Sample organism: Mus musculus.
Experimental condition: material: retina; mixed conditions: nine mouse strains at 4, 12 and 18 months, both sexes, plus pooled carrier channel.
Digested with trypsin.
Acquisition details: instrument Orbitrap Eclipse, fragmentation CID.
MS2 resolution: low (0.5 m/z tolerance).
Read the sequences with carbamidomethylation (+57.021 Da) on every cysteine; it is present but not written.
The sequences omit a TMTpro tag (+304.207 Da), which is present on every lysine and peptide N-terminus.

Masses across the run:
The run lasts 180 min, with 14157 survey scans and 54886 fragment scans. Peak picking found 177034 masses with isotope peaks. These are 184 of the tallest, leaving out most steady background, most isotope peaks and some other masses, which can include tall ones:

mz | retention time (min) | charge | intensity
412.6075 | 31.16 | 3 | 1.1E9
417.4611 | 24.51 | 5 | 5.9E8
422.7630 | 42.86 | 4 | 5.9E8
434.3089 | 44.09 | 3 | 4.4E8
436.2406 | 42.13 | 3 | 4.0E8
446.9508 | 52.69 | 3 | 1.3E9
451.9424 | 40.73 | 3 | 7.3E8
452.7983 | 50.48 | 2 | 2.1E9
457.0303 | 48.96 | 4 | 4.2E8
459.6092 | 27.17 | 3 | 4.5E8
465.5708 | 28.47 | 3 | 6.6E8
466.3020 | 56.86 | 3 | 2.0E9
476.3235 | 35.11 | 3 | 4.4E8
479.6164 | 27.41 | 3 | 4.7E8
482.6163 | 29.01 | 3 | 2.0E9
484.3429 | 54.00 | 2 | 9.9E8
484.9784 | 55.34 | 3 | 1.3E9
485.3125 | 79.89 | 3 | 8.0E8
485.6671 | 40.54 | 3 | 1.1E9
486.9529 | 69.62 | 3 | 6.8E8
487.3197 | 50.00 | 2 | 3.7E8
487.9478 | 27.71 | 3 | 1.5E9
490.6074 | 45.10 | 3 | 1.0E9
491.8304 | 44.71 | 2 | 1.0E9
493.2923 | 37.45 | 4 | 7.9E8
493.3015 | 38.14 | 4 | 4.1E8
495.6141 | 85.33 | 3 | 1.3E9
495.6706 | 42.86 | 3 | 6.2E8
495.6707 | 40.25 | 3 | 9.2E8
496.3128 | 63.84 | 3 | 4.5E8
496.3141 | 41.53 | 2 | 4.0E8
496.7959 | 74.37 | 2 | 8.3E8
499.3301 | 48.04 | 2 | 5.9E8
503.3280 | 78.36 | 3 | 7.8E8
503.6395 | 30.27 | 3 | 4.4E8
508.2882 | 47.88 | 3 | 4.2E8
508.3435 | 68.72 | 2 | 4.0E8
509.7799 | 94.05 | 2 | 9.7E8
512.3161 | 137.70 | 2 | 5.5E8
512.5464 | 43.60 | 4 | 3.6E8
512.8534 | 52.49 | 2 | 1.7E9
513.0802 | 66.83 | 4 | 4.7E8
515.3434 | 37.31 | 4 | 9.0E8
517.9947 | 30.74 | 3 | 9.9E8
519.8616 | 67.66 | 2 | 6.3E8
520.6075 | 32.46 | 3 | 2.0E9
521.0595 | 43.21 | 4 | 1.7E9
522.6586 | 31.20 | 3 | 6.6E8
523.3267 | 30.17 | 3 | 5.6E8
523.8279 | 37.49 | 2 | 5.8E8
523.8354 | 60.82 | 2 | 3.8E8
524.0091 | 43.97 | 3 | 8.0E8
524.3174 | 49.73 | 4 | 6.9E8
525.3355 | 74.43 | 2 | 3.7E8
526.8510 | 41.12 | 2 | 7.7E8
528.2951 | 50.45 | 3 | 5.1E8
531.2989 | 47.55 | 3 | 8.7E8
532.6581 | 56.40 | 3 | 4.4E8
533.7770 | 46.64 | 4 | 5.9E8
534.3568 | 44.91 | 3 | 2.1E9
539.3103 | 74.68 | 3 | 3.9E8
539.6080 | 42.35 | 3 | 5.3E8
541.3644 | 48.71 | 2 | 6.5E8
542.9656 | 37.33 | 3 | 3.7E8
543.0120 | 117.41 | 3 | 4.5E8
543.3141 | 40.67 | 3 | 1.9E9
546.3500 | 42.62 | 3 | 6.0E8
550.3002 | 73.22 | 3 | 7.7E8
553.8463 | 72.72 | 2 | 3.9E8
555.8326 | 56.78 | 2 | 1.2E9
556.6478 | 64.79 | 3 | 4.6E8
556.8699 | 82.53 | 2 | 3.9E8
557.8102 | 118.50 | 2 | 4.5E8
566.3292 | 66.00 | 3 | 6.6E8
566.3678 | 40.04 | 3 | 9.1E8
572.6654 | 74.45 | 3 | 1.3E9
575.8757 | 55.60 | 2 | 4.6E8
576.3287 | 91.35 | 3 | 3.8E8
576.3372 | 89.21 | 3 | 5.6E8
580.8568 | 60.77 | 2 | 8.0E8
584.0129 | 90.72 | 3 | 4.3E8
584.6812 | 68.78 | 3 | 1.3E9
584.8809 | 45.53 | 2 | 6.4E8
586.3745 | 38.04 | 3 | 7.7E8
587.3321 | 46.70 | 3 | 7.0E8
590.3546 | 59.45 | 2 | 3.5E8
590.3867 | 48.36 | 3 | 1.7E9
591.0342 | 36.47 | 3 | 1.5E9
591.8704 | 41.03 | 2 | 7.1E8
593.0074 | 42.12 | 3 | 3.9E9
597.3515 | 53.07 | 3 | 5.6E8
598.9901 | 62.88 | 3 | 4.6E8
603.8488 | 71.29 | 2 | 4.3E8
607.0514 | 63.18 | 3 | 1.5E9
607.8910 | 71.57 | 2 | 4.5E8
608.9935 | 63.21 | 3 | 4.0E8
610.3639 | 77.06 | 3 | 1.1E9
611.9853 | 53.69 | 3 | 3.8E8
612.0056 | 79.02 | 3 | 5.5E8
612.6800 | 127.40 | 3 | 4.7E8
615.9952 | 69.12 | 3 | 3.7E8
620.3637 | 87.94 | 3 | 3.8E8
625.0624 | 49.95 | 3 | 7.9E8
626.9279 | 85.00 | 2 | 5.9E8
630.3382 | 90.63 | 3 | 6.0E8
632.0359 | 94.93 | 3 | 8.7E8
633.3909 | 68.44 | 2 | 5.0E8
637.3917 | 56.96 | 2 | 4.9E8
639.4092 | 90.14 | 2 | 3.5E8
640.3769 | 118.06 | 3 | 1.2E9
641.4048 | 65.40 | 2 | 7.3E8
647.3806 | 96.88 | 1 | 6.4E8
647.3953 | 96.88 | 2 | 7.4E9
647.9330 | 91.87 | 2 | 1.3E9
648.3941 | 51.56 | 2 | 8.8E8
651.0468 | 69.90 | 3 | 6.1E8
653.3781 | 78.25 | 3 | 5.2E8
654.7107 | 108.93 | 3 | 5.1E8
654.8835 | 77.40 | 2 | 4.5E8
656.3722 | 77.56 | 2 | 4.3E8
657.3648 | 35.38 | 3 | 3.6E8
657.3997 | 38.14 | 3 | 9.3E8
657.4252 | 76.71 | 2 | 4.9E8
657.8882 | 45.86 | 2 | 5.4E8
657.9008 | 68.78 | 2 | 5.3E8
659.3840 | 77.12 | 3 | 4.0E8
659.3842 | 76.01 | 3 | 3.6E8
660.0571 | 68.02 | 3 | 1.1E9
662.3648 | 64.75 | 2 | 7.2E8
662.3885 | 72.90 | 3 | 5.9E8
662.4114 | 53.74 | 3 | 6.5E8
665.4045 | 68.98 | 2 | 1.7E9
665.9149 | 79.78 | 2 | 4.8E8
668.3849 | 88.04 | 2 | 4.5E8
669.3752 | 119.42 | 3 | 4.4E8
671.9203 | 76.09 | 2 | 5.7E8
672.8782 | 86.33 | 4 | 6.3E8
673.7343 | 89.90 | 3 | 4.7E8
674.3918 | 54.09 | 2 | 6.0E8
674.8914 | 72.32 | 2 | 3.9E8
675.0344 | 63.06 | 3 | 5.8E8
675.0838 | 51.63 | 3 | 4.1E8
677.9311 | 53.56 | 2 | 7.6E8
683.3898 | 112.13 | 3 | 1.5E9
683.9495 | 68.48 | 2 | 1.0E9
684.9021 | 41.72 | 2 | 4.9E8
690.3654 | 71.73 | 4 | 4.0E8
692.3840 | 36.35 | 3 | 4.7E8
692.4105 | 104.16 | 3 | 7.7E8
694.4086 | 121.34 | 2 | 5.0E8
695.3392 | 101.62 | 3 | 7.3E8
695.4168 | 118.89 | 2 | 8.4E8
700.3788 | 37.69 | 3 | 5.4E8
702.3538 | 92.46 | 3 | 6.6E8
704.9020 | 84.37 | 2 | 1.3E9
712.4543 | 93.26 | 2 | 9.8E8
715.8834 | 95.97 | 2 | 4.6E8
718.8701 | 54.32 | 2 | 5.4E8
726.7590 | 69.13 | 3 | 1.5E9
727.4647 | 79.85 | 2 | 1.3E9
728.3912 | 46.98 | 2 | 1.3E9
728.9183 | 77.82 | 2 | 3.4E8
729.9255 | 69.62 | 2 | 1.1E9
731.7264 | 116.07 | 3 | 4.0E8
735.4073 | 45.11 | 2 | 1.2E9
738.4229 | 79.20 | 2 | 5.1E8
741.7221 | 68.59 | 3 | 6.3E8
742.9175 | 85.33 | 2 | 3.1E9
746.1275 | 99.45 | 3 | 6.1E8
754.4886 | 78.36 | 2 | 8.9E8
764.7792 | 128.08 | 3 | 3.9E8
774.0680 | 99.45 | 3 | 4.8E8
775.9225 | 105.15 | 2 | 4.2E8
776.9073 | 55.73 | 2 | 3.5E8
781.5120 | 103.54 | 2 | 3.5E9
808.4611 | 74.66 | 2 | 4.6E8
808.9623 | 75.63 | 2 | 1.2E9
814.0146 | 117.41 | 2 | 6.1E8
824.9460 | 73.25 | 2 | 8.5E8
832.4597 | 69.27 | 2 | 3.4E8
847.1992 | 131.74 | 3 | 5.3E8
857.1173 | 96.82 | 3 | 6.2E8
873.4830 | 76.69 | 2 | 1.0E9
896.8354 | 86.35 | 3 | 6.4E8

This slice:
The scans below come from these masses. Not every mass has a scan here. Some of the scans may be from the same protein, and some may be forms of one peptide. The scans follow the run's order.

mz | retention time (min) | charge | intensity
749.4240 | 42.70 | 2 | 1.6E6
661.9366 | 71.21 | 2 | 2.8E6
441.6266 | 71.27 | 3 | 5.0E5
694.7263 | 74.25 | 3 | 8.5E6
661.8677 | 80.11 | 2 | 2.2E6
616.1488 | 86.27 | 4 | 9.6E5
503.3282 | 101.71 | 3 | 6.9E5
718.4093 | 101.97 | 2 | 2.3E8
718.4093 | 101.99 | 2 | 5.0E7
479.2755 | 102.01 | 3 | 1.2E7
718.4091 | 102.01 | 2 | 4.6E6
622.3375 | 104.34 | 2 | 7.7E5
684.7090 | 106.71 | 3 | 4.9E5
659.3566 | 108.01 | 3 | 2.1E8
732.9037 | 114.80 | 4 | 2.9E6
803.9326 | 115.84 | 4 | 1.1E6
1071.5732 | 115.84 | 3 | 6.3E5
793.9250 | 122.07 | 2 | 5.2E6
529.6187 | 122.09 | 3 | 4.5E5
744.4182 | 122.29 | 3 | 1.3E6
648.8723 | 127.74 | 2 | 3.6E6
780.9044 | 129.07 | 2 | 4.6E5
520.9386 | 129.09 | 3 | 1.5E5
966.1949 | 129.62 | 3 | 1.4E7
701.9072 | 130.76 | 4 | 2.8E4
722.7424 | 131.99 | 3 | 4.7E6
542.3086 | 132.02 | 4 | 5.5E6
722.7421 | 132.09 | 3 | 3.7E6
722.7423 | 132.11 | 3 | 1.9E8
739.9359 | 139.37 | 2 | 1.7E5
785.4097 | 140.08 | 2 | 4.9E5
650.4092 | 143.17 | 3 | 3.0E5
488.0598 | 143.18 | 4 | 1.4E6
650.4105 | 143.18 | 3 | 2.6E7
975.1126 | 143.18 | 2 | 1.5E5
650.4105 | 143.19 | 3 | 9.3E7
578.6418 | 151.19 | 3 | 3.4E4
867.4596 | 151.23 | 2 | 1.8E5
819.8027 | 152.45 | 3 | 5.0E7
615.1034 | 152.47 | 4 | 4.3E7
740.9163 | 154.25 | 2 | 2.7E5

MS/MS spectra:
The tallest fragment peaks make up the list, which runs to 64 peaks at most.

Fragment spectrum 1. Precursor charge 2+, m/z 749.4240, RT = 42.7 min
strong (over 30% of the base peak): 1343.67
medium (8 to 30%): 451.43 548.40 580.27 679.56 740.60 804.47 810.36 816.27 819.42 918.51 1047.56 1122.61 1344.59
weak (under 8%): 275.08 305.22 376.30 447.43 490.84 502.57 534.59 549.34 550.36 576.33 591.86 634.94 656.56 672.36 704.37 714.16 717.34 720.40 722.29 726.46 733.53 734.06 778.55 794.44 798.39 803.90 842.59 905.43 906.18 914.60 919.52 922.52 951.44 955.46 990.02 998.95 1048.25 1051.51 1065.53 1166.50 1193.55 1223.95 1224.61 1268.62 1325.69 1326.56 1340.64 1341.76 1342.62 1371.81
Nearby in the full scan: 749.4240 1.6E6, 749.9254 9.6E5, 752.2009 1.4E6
Peak labels: {"y1 +K": 451.43, "y2 +E": 580.27, "y3 +V": 679.56, "y4 +D": 794.44, "y5 +Q": 922.52, "y6 +E": 1051.51, "y7 +A": 1122.61, "b1 +A": 376.30, "b2 +A": 447.43, "b3 +E": 576.33, "b4 +Q": 704.37, "b5 +D": 819.42, "b6 +V": 918.51, "b7 +E": 1047.56, "y5-NH3": 905.43, "a3": 548.40, "prec-H2O++": 740.60, "b6 isotope": 919.52}
Best candidate: AAEQDVEK
Certainty: secure

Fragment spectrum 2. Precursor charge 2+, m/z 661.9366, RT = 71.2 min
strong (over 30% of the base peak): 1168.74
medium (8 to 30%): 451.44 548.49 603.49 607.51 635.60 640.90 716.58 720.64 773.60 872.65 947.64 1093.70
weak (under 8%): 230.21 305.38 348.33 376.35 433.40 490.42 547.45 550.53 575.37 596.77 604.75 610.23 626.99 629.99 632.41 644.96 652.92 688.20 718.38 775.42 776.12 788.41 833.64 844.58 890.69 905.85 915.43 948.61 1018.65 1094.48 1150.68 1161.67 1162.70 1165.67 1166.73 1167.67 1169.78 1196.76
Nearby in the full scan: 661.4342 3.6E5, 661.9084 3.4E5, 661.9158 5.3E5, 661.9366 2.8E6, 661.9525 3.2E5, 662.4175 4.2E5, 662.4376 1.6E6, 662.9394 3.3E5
Peak labels: {"y1 +K": 451.44, "y2 +V": 550.53, "y3 +G": 607.51, "y4 +I": 720.64, "y5 +I": 833.64, "y6 +G": 890.69, "y7 +G": 947.64, "b1 +A": 376.35, "b3 +GG": 490.42, "b4 +I": 603.49, "b5 +I": 716.58, "b6 +G": 773.60, "b7 +V": 872.65, "a1": 348.33, "a7": 844.58, "y7 isotope": 948.61}
Best candidate: AGGIIGVK
Certainty: secure

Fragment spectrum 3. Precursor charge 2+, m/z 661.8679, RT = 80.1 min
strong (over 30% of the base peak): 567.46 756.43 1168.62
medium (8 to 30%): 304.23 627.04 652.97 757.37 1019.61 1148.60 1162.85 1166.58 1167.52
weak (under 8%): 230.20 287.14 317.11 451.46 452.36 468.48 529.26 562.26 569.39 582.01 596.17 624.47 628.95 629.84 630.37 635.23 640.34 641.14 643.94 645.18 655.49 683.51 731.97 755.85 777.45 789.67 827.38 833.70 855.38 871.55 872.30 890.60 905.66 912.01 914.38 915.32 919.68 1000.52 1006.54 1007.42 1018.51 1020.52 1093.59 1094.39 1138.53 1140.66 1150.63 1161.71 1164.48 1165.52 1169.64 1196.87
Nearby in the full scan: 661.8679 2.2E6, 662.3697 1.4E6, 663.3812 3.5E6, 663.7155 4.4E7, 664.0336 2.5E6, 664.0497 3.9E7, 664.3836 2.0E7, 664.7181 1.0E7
Peak labels: {"y2 +ER": 304.23, "y6": 756.43, "y7 +D": 871.55, "b1 +F": 452.36, "b2 +D": 567.46, "b4 +PI": 777.45, "b5 +I": 890.60, "b6 +E": 1019.61, "b7 +E": 1148.60, "prec-H2O++": 652.97, "y6 isotope": 757.37, "b6 isotope": 1020.52}
Best candidate: FDPIIEER
Certainty: secure

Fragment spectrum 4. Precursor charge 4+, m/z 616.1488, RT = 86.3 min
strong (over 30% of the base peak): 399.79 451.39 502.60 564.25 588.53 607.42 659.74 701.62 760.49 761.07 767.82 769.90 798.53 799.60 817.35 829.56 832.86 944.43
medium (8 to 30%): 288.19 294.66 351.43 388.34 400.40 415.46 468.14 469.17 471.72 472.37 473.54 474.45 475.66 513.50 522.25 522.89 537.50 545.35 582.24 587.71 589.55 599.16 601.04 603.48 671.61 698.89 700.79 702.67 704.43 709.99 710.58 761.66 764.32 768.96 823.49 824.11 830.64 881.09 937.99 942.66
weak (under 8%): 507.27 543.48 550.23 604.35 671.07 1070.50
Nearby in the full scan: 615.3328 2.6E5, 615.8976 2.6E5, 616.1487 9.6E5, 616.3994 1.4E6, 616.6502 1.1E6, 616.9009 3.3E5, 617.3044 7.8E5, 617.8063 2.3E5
Peak labels: {"y1 +K": 451.39, "y4 +PIH": 798.53, "y6++ +SK": 659.74, "y7++ +T": 709.99, "y8++ +T": 760.49, "y9++ +I": 817.35, "b5": 829.56, "b6 +I": 942.66, "b10++": 832.86, "b7-H2O++": 513.50, "b8-H2O++": 564.25, "y3++ or b4++": 351.43, "y2 or b3": 588.53, "y3 or b4": 701.62, "y10++ or b11++": 881.09, "y11++ or b12++": 937.99, "y4 isotope": 799.60, "b5 isotope": 830.64}
Best candidate: LGLIQITTSKPIHK
Certainty: secure

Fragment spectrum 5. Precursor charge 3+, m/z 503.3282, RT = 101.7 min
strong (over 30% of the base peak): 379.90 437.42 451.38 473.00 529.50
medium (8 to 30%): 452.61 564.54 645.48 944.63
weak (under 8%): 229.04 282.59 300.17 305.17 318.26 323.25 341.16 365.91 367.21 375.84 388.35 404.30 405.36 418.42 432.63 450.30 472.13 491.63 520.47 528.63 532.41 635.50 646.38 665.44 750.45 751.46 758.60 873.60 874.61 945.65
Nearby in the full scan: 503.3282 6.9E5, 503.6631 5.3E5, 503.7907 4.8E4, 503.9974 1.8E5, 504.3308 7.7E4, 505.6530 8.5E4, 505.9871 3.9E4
Peak labels: {"y1 +K": 451.38, "y2 +L": 564.54, "y3 +A": 635.50, "y4 +D": 750.45, "y4++": 375.84, "b1 +V": 404.30, "b2 +Q": 532.41, "b3 +L": 645.48, "b4 +I": 758.60, "b4++": 379.90, "b5 +D": 873.60, "b5++": 437.42, "b6 +A": 944.63, "b6++": 473.00, "b7++ +L": 529.50, "b7-H2O++": 520.47, "b3 isotope": 646.38, "y4 isotope": 751.46, "b5 isotope": 874.61, "b6 isotope": 945.65}
Best candidate: VQLIDALK
Certainty: secure

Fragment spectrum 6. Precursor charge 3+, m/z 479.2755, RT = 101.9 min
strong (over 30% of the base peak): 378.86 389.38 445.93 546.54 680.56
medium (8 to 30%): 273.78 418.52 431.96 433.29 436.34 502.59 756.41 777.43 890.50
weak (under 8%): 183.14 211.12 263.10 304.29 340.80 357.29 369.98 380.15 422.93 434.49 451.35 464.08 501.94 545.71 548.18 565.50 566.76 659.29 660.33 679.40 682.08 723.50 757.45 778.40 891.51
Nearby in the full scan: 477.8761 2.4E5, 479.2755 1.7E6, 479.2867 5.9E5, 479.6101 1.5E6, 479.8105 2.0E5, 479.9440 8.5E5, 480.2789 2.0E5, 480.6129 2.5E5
Compared with scan 3, the neutral mass is about 113.08 Da heavier. Shared peaks include that scan's y2 and y6. Moved by the same mass: that scan's b1 to 565.50 (b2 here), b2 to 680.56 (b3 here), b4 to 890.50 (b5 here).
Peak labels: {"y2 +ER": 304.29, "y3 +E": 433.29, "y4 +I": 546.54, "y4++": 273.78, "y5 +I": 659.29, "y6 +P": 756.41, "y6++": 378.86, "y7++ +D": 436.34, "b1 +L": 418.52, "b2 +F": 565.50, "b3 +D": 680.56, "b4 +P": 777.43, "b4++": 389.38, "b5 +I": 890.50, "b5++": 445.93, "b6++ +I": 502.59, "y5 isotope": 660.33, "y6 isotope": 757.45, "b4 isotope": 778.40, "b5 isotope": 891.51}
Best candidate: LFDPIIEER
Certainty: secure

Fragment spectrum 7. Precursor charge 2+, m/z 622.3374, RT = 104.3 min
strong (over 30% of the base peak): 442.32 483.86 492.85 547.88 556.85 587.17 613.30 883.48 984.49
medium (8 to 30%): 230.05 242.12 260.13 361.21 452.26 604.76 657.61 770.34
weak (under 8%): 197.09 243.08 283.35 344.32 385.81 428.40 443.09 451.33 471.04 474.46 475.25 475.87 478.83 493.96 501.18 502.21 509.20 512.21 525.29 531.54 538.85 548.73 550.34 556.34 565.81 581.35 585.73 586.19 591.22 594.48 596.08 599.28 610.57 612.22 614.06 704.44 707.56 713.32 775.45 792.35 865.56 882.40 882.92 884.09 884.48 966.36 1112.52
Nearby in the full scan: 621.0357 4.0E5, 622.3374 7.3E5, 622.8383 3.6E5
Peak labels: {"y2 +QI": 260.13, "y3 +T": 361.21, "y7": 792.35, "b1 +F": 452.26, "b2 +C": 612.22, "b3 +T": 713.32, "b4 +G": 770.34, "b5 +L": 883.48, "b6 +T": 984.49, "b7 +Q": 1112.52, "y2-H2O": 242.12, "prec-H2O++": 613.30}
Best candidate: FCTGLTQI
Certainty: secure

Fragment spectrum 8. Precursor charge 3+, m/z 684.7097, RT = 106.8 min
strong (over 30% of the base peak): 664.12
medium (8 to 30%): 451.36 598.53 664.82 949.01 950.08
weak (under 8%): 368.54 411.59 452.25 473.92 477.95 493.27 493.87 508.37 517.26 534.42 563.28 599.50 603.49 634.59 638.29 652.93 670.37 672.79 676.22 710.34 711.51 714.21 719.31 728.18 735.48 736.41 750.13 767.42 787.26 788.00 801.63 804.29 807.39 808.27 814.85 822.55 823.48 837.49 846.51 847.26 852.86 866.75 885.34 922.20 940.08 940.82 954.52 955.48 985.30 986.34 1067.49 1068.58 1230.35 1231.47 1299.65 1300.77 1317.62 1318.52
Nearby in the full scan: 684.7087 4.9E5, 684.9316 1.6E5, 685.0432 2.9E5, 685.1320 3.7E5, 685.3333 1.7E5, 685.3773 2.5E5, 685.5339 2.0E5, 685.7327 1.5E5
Peak labels: {"y1 +K": 451.36, "y2 +F": 598.53, "y3 +H": 735.48, "y3++": 368.54, "y4 +S": 822.55, "y5++ +Y": 493.27, "b4": 807.39, "b5 +F": 954.52, "b5++": 477.95, "b6 +I": 1067.49, "b9++ +YSH": 728.18, "y1 isotope": 452.25, "y2 isotope": 599.50, "y3 isotope": 736.41, "b4 isotope": 808.27, "y4 isotope": 823.48, "b5 isotope": 955.48}
Best candidate: EEMLFIYSHFK
Certainty: secure

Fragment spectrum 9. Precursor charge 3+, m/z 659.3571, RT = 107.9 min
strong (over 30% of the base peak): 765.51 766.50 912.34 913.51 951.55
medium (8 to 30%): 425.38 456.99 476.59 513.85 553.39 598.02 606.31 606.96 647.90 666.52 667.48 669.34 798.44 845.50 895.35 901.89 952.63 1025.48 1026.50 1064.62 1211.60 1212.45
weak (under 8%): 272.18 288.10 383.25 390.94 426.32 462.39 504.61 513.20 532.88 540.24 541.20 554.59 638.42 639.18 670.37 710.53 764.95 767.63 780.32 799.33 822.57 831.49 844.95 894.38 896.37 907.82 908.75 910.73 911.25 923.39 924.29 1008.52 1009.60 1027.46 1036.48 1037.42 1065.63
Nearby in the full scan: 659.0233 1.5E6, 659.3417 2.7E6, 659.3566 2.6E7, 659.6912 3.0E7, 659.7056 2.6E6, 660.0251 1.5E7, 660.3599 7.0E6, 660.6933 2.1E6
Peak labels: {"y2 +LR": 288.10, "y3 +H": 425.38, "y4 +D": 540.24, "y5 +E": 669.34, "y6 +E": 798.44, "y7 +N": 912.34, "y7++": 456.99, "y8 +I": 1025.48, "y8++": 513.20, "y9 +W": 1211.60, "y9++": 606.31, "b2 +TF": 553.39, "b3 +L": 666.52, "b4 +V": 765.51, "b5 +W": 951.55, "b6 +I": 1064.62, "b6++": 532.88, "b11++": 844.95, "b12++ +L": 901.89, "y8-NH3": 1008.52, "a3": 638.42, "y3 isotope": 426.32, "y4 isotope": 541.20, "b2 isotope": 554.59, "b3 isotope": 667.48, "y5 isotope": 670.37, "b4 isotope": 766.50, "y6 isotope": 799.33, "y7 isotope": 913.51, "b5 isotope": 952.63, "y8 isotope": 1026.50, "b6 isotope": 1065.63}
Best candidate: TFLVWINEEDHLR
Certainty: secure

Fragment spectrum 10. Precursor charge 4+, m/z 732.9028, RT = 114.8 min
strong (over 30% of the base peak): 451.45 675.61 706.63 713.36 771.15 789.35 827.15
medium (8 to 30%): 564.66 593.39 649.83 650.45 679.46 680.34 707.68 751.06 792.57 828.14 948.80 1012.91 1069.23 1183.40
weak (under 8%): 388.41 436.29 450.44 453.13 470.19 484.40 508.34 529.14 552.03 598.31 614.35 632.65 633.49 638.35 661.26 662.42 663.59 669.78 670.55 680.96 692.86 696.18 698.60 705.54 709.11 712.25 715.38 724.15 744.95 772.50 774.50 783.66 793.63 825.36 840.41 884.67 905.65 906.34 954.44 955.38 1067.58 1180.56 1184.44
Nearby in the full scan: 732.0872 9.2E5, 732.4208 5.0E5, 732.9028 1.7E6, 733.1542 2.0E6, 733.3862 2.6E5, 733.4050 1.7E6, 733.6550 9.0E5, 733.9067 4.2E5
Peak labels: no ion series assigned
Best candidate: unknown

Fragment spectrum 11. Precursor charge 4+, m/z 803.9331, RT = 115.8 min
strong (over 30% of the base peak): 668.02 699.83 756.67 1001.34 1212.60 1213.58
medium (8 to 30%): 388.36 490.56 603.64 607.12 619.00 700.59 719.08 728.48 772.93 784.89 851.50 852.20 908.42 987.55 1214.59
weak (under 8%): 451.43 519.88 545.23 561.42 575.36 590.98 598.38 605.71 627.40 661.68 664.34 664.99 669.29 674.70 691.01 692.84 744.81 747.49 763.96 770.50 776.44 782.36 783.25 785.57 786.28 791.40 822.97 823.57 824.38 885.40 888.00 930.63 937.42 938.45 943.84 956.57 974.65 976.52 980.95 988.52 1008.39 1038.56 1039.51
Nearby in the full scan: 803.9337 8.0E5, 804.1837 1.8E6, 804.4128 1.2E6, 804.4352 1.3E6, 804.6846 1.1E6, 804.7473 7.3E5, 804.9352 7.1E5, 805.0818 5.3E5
Peak labels: {"y4": 561.42, "y6 +MV": 791.40, "y8 +PV": 987.55, "y10 +PQ": 1212.60, "y10++": 607.12, "y11++ +K": 822.97, "y12++ +G": 851.50, "y13++ +I": 908.42, "b5": 824.38, "b6 +L": 937.42, "b7 +T": 1038.56, "b10++ +CEA": 699.83, "b11++ +I": 756.67, "b12++ +G": 784.89, "b13++ +K": 1001.34, "b6 isotope": 938.45, "y8 isotope": 988.52, "b7 isotope": 1039.51, "y10 isotope": 1213.58}
Best candidate: GDAFELTCEAIGKPQPVMVTWVR
Certainty: secure

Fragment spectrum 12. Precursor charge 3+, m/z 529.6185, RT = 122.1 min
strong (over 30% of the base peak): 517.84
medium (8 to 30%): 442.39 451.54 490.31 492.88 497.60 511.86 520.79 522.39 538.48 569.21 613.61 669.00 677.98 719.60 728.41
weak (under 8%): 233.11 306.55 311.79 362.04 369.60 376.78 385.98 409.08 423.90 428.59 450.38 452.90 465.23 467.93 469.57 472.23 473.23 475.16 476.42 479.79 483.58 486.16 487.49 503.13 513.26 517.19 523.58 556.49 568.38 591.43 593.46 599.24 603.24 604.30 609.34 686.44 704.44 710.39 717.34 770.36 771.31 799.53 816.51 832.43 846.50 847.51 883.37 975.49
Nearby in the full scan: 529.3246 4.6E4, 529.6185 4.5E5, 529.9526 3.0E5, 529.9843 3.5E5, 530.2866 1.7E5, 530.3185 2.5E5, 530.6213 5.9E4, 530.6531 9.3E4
Relative to scan 7, this peptide measures about 343.17 Da heavier. The peaks in common include scan 7's b4 and b5. Shifted by that mass: scan 7's y3 to 704.44 (y6 here).
Peak labels: {"y2 +TL": 233.11, "y4 +IE": 475.16, "y6 +TQ": 704.44, "y9 +TGL": 975.49, "b4": 770.36, "b5 +L": 883.37, "b5++": 442.39, "b6++ +T": 492.88, "b8++ +QI": 613.61, "b9++ +E": 677.98, "b10++ +T": 728.41, "b9-H2O++": 669.00, "b10-H2O++": 719.60, "b4 isotope": 771.31}
Best candidate: FCTGLTQIETL
Certainty: probable

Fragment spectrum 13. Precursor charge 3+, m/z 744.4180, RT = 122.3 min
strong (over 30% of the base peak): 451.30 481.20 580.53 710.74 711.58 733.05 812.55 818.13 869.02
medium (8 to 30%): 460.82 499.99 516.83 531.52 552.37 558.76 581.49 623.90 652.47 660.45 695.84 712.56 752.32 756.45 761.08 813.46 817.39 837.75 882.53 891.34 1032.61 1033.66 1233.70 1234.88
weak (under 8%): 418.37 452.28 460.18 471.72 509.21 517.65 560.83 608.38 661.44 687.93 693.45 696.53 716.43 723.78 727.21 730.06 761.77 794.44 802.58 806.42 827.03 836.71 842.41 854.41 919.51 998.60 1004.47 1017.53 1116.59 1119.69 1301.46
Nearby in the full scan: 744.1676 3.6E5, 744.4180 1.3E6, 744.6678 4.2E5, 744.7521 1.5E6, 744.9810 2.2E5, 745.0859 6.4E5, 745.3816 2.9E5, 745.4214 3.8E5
Peak labels: {"y1 +K": 451.30, "y2 +E": 580.53, "y4 +TM": 812.55, "y5 +W": 998.60, "y5++": 499.99, "y10++": 802.58, "b1 +I": 418.37, "b2 +L": 531.52, "b4 +PQ": 756.45, "b5 +Y": 919.51, "b6 +L": 1032.61, "b6++": 516.83, "b7 +S": 1119.69, "b8 +N": 1233.70, "b9++ +W": 710.74, "b10++ +T": 761.08, "b12++ +ME": 891.34, "y3-H2O": 693.45, "y4-H2O": 794.44, "b8-H2O++": 608.38, "b11-H2O++": 817.39, "y1 isotope": 452.28, "y2 isotope": 581.49, "y4 isotope": 813.46, "b6 isotope": 1033.66, "b8 isotope": 1234.88}
Best candidate: ILPQYLSNWTMEK
Certainty: secure

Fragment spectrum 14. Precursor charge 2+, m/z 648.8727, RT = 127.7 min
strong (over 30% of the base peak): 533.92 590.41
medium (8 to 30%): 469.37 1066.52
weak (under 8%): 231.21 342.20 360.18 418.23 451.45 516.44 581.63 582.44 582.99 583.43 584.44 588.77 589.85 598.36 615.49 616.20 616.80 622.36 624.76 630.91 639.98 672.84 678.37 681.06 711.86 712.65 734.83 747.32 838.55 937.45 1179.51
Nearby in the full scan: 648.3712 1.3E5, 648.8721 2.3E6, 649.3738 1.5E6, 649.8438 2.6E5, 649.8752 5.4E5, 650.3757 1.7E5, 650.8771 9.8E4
Peak labels: {"y2 +LV": 231.21, "y3 +E": 360.18, "b1 +L": 418.23, "b3 +GF": 622.36, "b5 +SE": 838.55, "b6 +V": 937.45, "b6++": 469.37, "b7 +E": 1066.52, "prec-H2O++": 639.98}
Best candidate: LGFSEVELV
Certainty: secure

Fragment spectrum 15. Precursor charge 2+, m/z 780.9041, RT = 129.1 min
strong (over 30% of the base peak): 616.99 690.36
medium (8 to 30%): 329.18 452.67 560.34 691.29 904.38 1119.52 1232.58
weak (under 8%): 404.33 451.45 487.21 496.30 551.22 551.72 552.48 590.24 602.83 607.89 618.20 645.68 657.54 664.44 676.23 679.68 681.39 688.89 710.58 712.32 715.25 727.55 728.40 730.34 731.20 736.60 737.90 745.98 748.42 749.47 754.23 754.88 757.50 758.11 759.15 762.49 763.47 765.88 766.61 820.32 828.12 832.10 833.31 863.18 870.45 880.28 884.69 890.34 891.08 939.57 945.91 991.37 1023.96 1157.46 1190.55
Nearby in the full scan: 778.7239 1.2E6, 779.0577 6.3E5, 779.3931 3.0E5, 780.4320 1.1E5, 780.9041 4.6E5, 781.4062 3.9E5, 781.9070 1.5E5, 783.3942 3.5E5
Peak labels: {"y2 +FY": 329.18, "y6": 728.40, "y10": 1157.46, "b1 +V": 404.33, "b2 +W": 590.24, "b4 +GD": 762.49, "b5 +A": 833.31, "b6 +A": 904.38, "b7 +S": 991.37, "b8 +Q": 1119.52, "b9 +I": 1232.58}
Best candidate: VWGDAASQIFY
Certainty: secure

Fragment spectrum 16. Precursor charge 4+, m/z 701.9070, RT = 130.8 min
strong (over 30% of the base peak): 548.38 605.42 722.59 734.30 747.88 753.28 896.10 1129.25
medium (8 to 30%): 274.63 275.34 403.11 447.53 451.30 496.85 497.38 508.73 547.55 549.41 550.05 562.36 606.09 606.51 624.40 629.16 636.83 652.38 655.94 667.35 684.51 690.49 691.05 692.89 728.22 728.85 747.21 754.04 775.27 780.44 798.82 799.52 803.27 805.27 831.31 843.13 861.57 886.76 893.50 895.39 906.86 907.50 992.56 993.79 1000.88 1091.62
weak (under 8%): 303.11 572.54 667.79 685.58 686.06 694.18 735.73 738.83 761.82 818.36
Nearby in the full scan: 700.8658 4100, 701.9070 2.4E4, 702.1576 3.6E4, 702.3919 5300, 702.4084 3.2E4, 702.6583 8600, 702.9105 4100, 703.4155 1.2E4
Peak labels: {"y1 +K": 451.30, "y2 +P": 548.38, "y3 +G": 605.42, "y3++": 303.11, "y13++": 798.82, "y15++ +ES": 907.50, "b3 +LFS": 652.38, "b4 +Q": 780.44, "b5 +L": 893.50, "b6 +V": 992.56, "b10++": 690.49, "b11++ +P": 738.83, "b13++ +AL": 831.31, "b14++ +E": 895.39, "b16++ +PL": 1000.88, "b19++ +TVG": 1129.25, "b18-H2O++": 1091.62, "a3": 624.40, "y2 isotope": 549.41}
Best candidate: LFSQLVESGNPALEPLTVGPK
Certainty: secure

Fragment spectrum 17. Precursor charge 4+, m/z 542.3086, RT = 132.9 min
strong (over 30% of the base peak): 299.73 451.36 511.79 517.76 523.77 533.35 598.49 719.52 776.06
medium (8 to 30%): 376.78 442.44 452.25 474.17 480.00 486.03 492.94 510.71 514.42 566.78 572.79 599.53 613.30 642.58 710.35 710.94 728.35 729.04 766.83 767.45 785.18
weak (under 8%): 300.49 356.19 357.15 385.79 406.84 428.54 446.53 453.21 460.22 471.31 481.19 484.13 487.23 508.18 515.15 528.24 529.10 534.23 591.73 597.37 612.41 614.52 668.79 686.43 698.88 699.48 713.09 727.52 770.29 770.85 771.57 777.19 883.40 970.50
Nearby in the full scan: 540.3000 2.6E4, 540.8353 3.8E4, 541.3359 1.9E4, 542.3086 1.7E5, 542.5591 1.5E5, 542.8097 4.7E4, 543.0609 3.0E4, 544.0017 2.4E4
Compared with scan 12, this peptide measures about 579.37 Da heavier. Shared peaks include that scan's b4, b5, b5++, b6++, b8++ and b10++.
Peak labels: {"y1 +K": 451.36, "y2 +F": 598.49, "y2++": 299.73, "y8++": 642.58, "y10++ +GL": 727.52, "b2 +FC": 612.41, "b4 +TG": 770.29, "b5 +L": 883.40, "b5++": 442.44, "b6++ +T": 492.94, "b8++ +QI": 613.30, "b10++ +ET": 728.35, "b11++ +L": 785.18, "b10-H2O++": 719.52, "b11-H2O++": 776.06, "y2 isotope": 599.53}
Best candidate: FCTGLTQIETLFK
Certainty: secure

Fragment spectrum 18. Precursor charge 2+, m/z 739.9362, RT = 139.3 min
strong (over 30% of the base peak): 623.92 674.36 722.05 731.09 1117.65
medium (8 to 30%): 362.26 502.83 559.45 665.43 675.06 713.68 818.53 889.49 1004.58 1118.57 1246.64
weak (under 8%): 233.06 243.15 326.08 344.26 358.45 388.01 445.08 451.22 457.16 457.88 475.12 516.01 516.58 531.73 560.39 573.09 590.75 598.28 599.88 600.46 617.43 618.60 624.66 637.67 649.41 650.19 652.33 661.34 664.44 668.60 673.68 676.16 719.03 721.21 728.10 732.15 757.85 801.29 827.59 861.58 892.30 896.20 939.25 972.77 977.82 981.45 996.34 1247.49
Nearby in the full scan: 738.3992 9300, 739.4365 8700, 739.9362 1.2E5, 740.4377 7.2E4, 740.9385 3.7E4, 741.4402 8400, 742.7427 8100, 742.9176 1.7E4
Peak labels: {"y2 +TI": 233.06, "y3 +E": 362.26, "y4 +I": 475.12, "y6 +AD": 661.34, "b5": 818.53, "b6 +A": 889.49, "b7 +D": 1004.58, "b8 +I": 1117.65, "b9 +E": 1246.64, "y4-H2O": 457.16, "b3-H2O": 600.46, "b4-H2O": 713.68, "prec-H2O++": 731.09, "b8 isotope": 1118.57, "b9 isotope": 1247.49}
Best candidate: ILSISADIETI
Certainty: secure

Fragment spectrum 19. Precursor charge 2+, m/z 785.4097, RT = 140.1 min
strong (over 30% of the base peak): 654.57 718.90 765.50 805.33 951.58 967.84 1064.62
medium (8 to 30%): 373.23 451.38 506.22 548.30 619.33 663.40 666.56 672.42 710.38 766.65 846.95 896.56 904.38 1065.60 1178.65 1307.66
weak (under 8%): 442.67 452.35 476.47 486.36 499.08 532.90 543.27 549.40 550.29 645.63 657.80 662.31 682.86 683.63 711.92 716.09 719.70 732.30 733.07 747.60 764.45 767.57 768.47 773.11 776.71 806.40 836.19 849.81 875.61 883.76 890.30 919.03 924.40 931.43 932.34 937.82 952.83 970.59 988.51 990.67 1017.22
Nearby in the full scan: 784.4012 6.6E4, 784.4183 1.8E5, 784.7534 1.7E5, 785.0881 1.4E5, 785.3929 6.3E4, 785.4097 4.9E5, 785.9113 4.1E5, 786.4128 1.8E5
Compared with scan 9, this peptide measures about 406.24 Da lighter. The peaks in common include that scan's b3, b4, b5 and b6. Moved by the same mass: scan 9's y7 to 506.22 (y4 here), y8 to 619.33 (y5 here), y9 to 805.33 (y6 here).
Peak labels: {"y4": 506.22, "y5 +I": 619.33, "y6 +W": 805.33, "y7 +V": 904.38, "b3 +TFL": 666.56, "b4 +V": 765.50, "b5 +W": 951.58, "b6 +I": 1064.62, "b7 +N": 1178.65, "b8 +E": 1307.66, "b4-H2O": 747.60, "b4 isotope": 766.65, "y6 isotope": 806.40, "b6 isotope": 1065.60}
Best candidate: TFLVWINEED
Certainty: secure

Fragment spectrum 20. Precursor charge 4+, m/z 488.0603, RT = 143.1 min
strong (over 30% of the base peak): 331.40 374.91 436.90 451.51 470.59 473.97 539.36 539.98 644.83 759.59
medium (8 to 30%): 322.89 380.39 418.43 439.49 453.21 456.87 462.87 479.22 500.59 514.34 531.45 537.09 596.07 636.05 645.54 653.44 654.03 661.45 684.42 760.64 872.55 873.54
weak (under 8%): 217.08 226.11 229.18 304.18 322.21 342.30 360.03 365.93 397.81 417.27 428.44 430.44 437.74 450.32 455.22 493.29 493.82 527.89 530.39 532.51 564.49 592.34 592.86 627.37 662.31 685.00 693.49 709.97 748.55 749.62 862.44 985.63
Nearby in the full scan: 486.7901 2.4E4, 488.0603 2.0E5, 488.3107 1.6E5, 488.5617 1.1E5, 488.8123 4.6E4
Peak labels: {"y1 +K": 451.51, "y2 +I": 564.49, "y3 +P": 661.45, "y3++": 331.40, "y4 +S": 748.55, "y4++": 374.91, "y5++ +E": 439.49, "y7++ +IS": 539.36, "y8++ +L": 596.07, "y9++ +D": 653.44, "y10++ +L": 709.97, "b1 +I": 418.43, "b2 +I": 531.45, "b4 +LD": 759.59, "b4++": 380.39, "b5 +L": 872.55, "b5++": 436.90, "b6 +I": 985.63, "b7++ +S": 537.09, "b10++ +ESP": 693.49, "b9-H2O++": 636.05, "b10-H2O++": 684.42, "b2 isotope": 532.51, "y3 isotope": 662.31, "b4 isotope": 760.64, "b5 isotope": 873.54}
Best candidate: IILDLISESPIK
Certainty: secure

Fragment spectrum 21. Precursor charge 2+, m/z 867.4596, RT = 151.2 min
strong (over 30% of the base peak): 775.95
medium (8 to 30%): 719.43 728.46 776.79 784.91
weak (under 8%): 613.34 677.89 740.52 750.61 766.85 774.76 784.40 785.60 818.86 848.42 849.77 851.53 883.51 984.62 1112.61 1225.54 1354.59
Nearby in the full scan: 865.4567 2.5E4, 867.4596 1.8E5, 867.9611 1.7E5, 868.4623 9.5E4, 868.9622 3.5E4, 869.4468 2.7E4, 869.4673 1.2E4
Relative to scan 7, this peptide measures about 490.24 Da heavier. The peaks in common include scan 7's b5, b6 and b7. Moved by the same mass: scan 7's y3 to 851.53 (y7 here).
Peak labels: {"y7": 851.53, "b5": 883.51, "b6 +T": 984.62, "b7 +Q": 1112.61, "b8 +I": 1225.54}
Best candidate: FCTGLTQIETLF
Certainty: probable

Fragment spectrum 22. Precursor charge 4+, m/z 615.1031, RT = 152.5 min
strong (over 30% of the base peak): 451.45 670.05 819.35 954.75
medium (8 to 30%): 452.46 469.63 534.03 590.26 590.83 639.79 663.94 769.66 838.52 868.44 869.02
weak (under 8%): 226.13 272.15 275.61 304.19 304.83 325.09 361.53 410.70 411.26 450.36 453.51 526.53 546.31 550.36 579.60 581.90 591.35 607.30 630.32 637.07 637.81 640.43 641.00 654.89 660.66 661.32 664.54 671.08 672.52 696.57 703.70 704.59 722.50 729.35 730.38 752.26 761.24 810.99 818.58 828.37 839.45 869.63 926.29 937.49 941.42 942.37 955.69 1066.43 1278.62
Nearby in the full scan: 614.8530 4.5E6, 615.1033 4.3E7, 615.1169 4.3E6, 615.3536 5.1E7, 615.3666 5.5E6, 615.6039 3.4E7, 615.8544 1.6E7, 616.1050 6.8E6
Against scan 14, the neutral mass is about 1160.65 Da heavier. Shared peaks include scan 14's b5, b6 and b6++.
Peak labels: {"y1 +K": 451.45, "y2 +V": 550.36, "y4 +DG": 722.50, "y7++ +MVV": 526.53, "y10++ +LVQ": 696.57, "b5": 838.52, "b6 +V": 937.49, "b6++": 469.63, "b7++ +E": 534.03, "b11++": 769.66, "b12++ +V": 819.35, "b13++ +V": 868.44, "b14++ +D": 926.29, "b15++ +G": 954.75, "y8++ or b8++": 590.26, "y9++ or b9++": 639.79, "y1 isotope": 452.46, "b5 isotope": 839.45}
Best candidate: LGFSEVELVQMVVDGVK
Certainty: secure

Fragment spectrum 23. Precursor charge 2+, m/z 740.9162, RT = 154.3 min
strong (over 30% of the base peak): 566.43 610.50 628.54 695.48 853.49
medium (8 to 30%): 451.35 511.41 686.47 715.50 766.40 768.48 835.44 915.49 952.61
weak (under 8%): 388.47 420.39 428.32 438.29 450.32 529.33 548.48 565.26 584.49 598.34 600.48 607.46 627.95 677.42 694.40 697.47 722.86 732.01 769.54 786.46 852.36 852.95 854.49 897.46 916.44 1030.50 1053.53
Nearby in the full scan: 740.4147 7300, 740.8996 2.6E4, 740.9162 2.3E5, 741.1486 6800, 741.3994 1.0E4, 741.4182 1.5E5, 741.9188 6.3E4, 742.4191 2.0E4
Peak labels: no ion series assigned
Best candidate: unknown

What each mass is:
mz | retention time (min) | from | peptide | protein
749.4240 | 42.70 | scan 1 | AAEQDVEK | Rpl13
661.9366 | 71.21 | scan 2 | AGGIIGVK | Hnrnpk
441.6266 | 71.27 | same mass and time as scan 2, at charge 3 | AGGIIGVK | Hnrnpk
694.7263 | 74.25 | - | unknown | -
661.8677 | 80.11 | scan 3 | FDPIIEER | Ckb
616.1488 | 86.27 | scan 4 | LGLIQITTSKPIHK | Bbs7
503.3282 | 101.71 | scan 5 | VQLIDALK | Bbs7
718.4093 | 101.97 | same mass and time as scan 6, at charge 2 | LFDPIIEER | Ckb
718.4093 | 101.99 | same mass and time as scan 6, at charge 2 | LFDPIIEER | Ckb
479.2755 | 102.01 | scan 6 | LFDPIIEER | Ckb
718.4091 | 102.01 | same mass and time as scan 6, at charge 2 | LFDPIIEER | Ckb
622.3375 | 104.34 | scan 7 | FCTGLTQI | Ckb
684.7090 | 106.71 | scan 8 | EEMLFIYSHFK | Dbi
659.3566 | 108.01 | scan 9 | TFLVWINEEDHLR | Ckb
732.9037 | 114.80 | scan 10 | unknown | -
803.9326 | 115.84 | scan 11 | GDAFELTCEAIGKPQPVMVTWVR | Cadm1
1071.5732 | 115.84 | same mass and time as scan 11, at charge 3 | GDAFELTCEAIGKPQPVMVTWVR | Cadm1
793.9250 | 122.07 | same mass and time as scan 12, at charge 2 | FCTGLTQIETL | Ckb
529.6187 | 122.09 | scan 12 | FCTGLTQIETL | Ckb
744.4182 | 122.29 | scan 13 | ILPQYLSNWTMEK | Aifm1
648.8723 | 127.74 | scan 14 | LGFSEVELV | Ckb
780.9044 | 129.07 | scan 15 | VWGDAASQIFY | Slc6a9
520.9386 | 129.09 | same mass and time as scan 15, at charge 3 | VWGDAASQIFY | Slc6a9
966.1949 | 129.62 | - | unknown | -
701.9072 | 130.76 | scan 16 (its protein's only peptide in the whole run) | LFSQLVESGNPALEPLTVGPK | Ggnbp2 (rests on one peptide)
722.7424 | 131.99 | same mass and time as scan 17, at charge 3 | FCTGLTQIETLFK | Ckb
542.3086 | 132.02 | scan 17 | FCTGLTQIETLFK | Ckb
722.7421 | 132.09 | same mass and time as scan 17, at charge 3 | FCTGLTQIETLFK | Ckb
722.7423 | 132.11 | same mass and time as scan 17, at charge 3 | FCTGLTQIETLFK | Ckb
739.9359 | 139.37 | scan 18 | ILSISADIETI | Hnrnpk
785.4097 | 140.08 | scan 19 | TFLVWINEED | Ckb
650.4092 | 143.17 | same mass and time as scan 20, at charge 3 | IILDLISESPIK | Hnrnpk
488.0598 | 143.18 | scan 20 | IILDLISESPIK | Hnrnpk
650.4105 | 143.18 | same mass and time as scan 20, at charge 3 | IILDLISESPIK | Hnrnpk
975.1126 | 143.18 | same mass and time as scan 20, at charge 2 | IILDLISESPIK | Hnrnpk
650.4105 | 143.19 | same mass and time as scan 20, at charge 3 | IILDLISESPIK | Hnrnpk
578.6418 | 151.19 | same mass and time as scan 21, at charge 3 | FCTGLTQIETLF | Ckb
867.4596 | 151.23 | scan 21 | FCTGLTQIETLF | Ckb
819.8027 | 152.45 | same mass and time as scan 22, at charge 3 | LGFSEVELVQMVVDGVK | Ckb
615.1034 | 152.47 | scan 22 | LGFSEVELVQMVVDGVK | Ckb
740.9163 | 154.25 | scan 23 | unknown | -

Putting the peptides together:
- Scans 2, 18 and 20: 3 peptides of Heterogeneous nuclear ribonucleoprotein K (Hnrnpk, P61979). These scans cover residues 87-97, 156-163 and 208-219 of its 463 residues.
- Scans 3, 6, 7, 9, 12, 14, 17, 19, 21 and 22: 10 peptides of Creatine kinase B-type (Ckb, Q04447). These scans cover residues 88-96, 224-236, 253-265 and 342-358 of its 381 residues.
- Scans 4 and 5: 2 peptides of BBSome complex member BBS7 (Bbs7, Q8K2G4). These scans cover residues 216-229 and 623-630 of its 715 residues.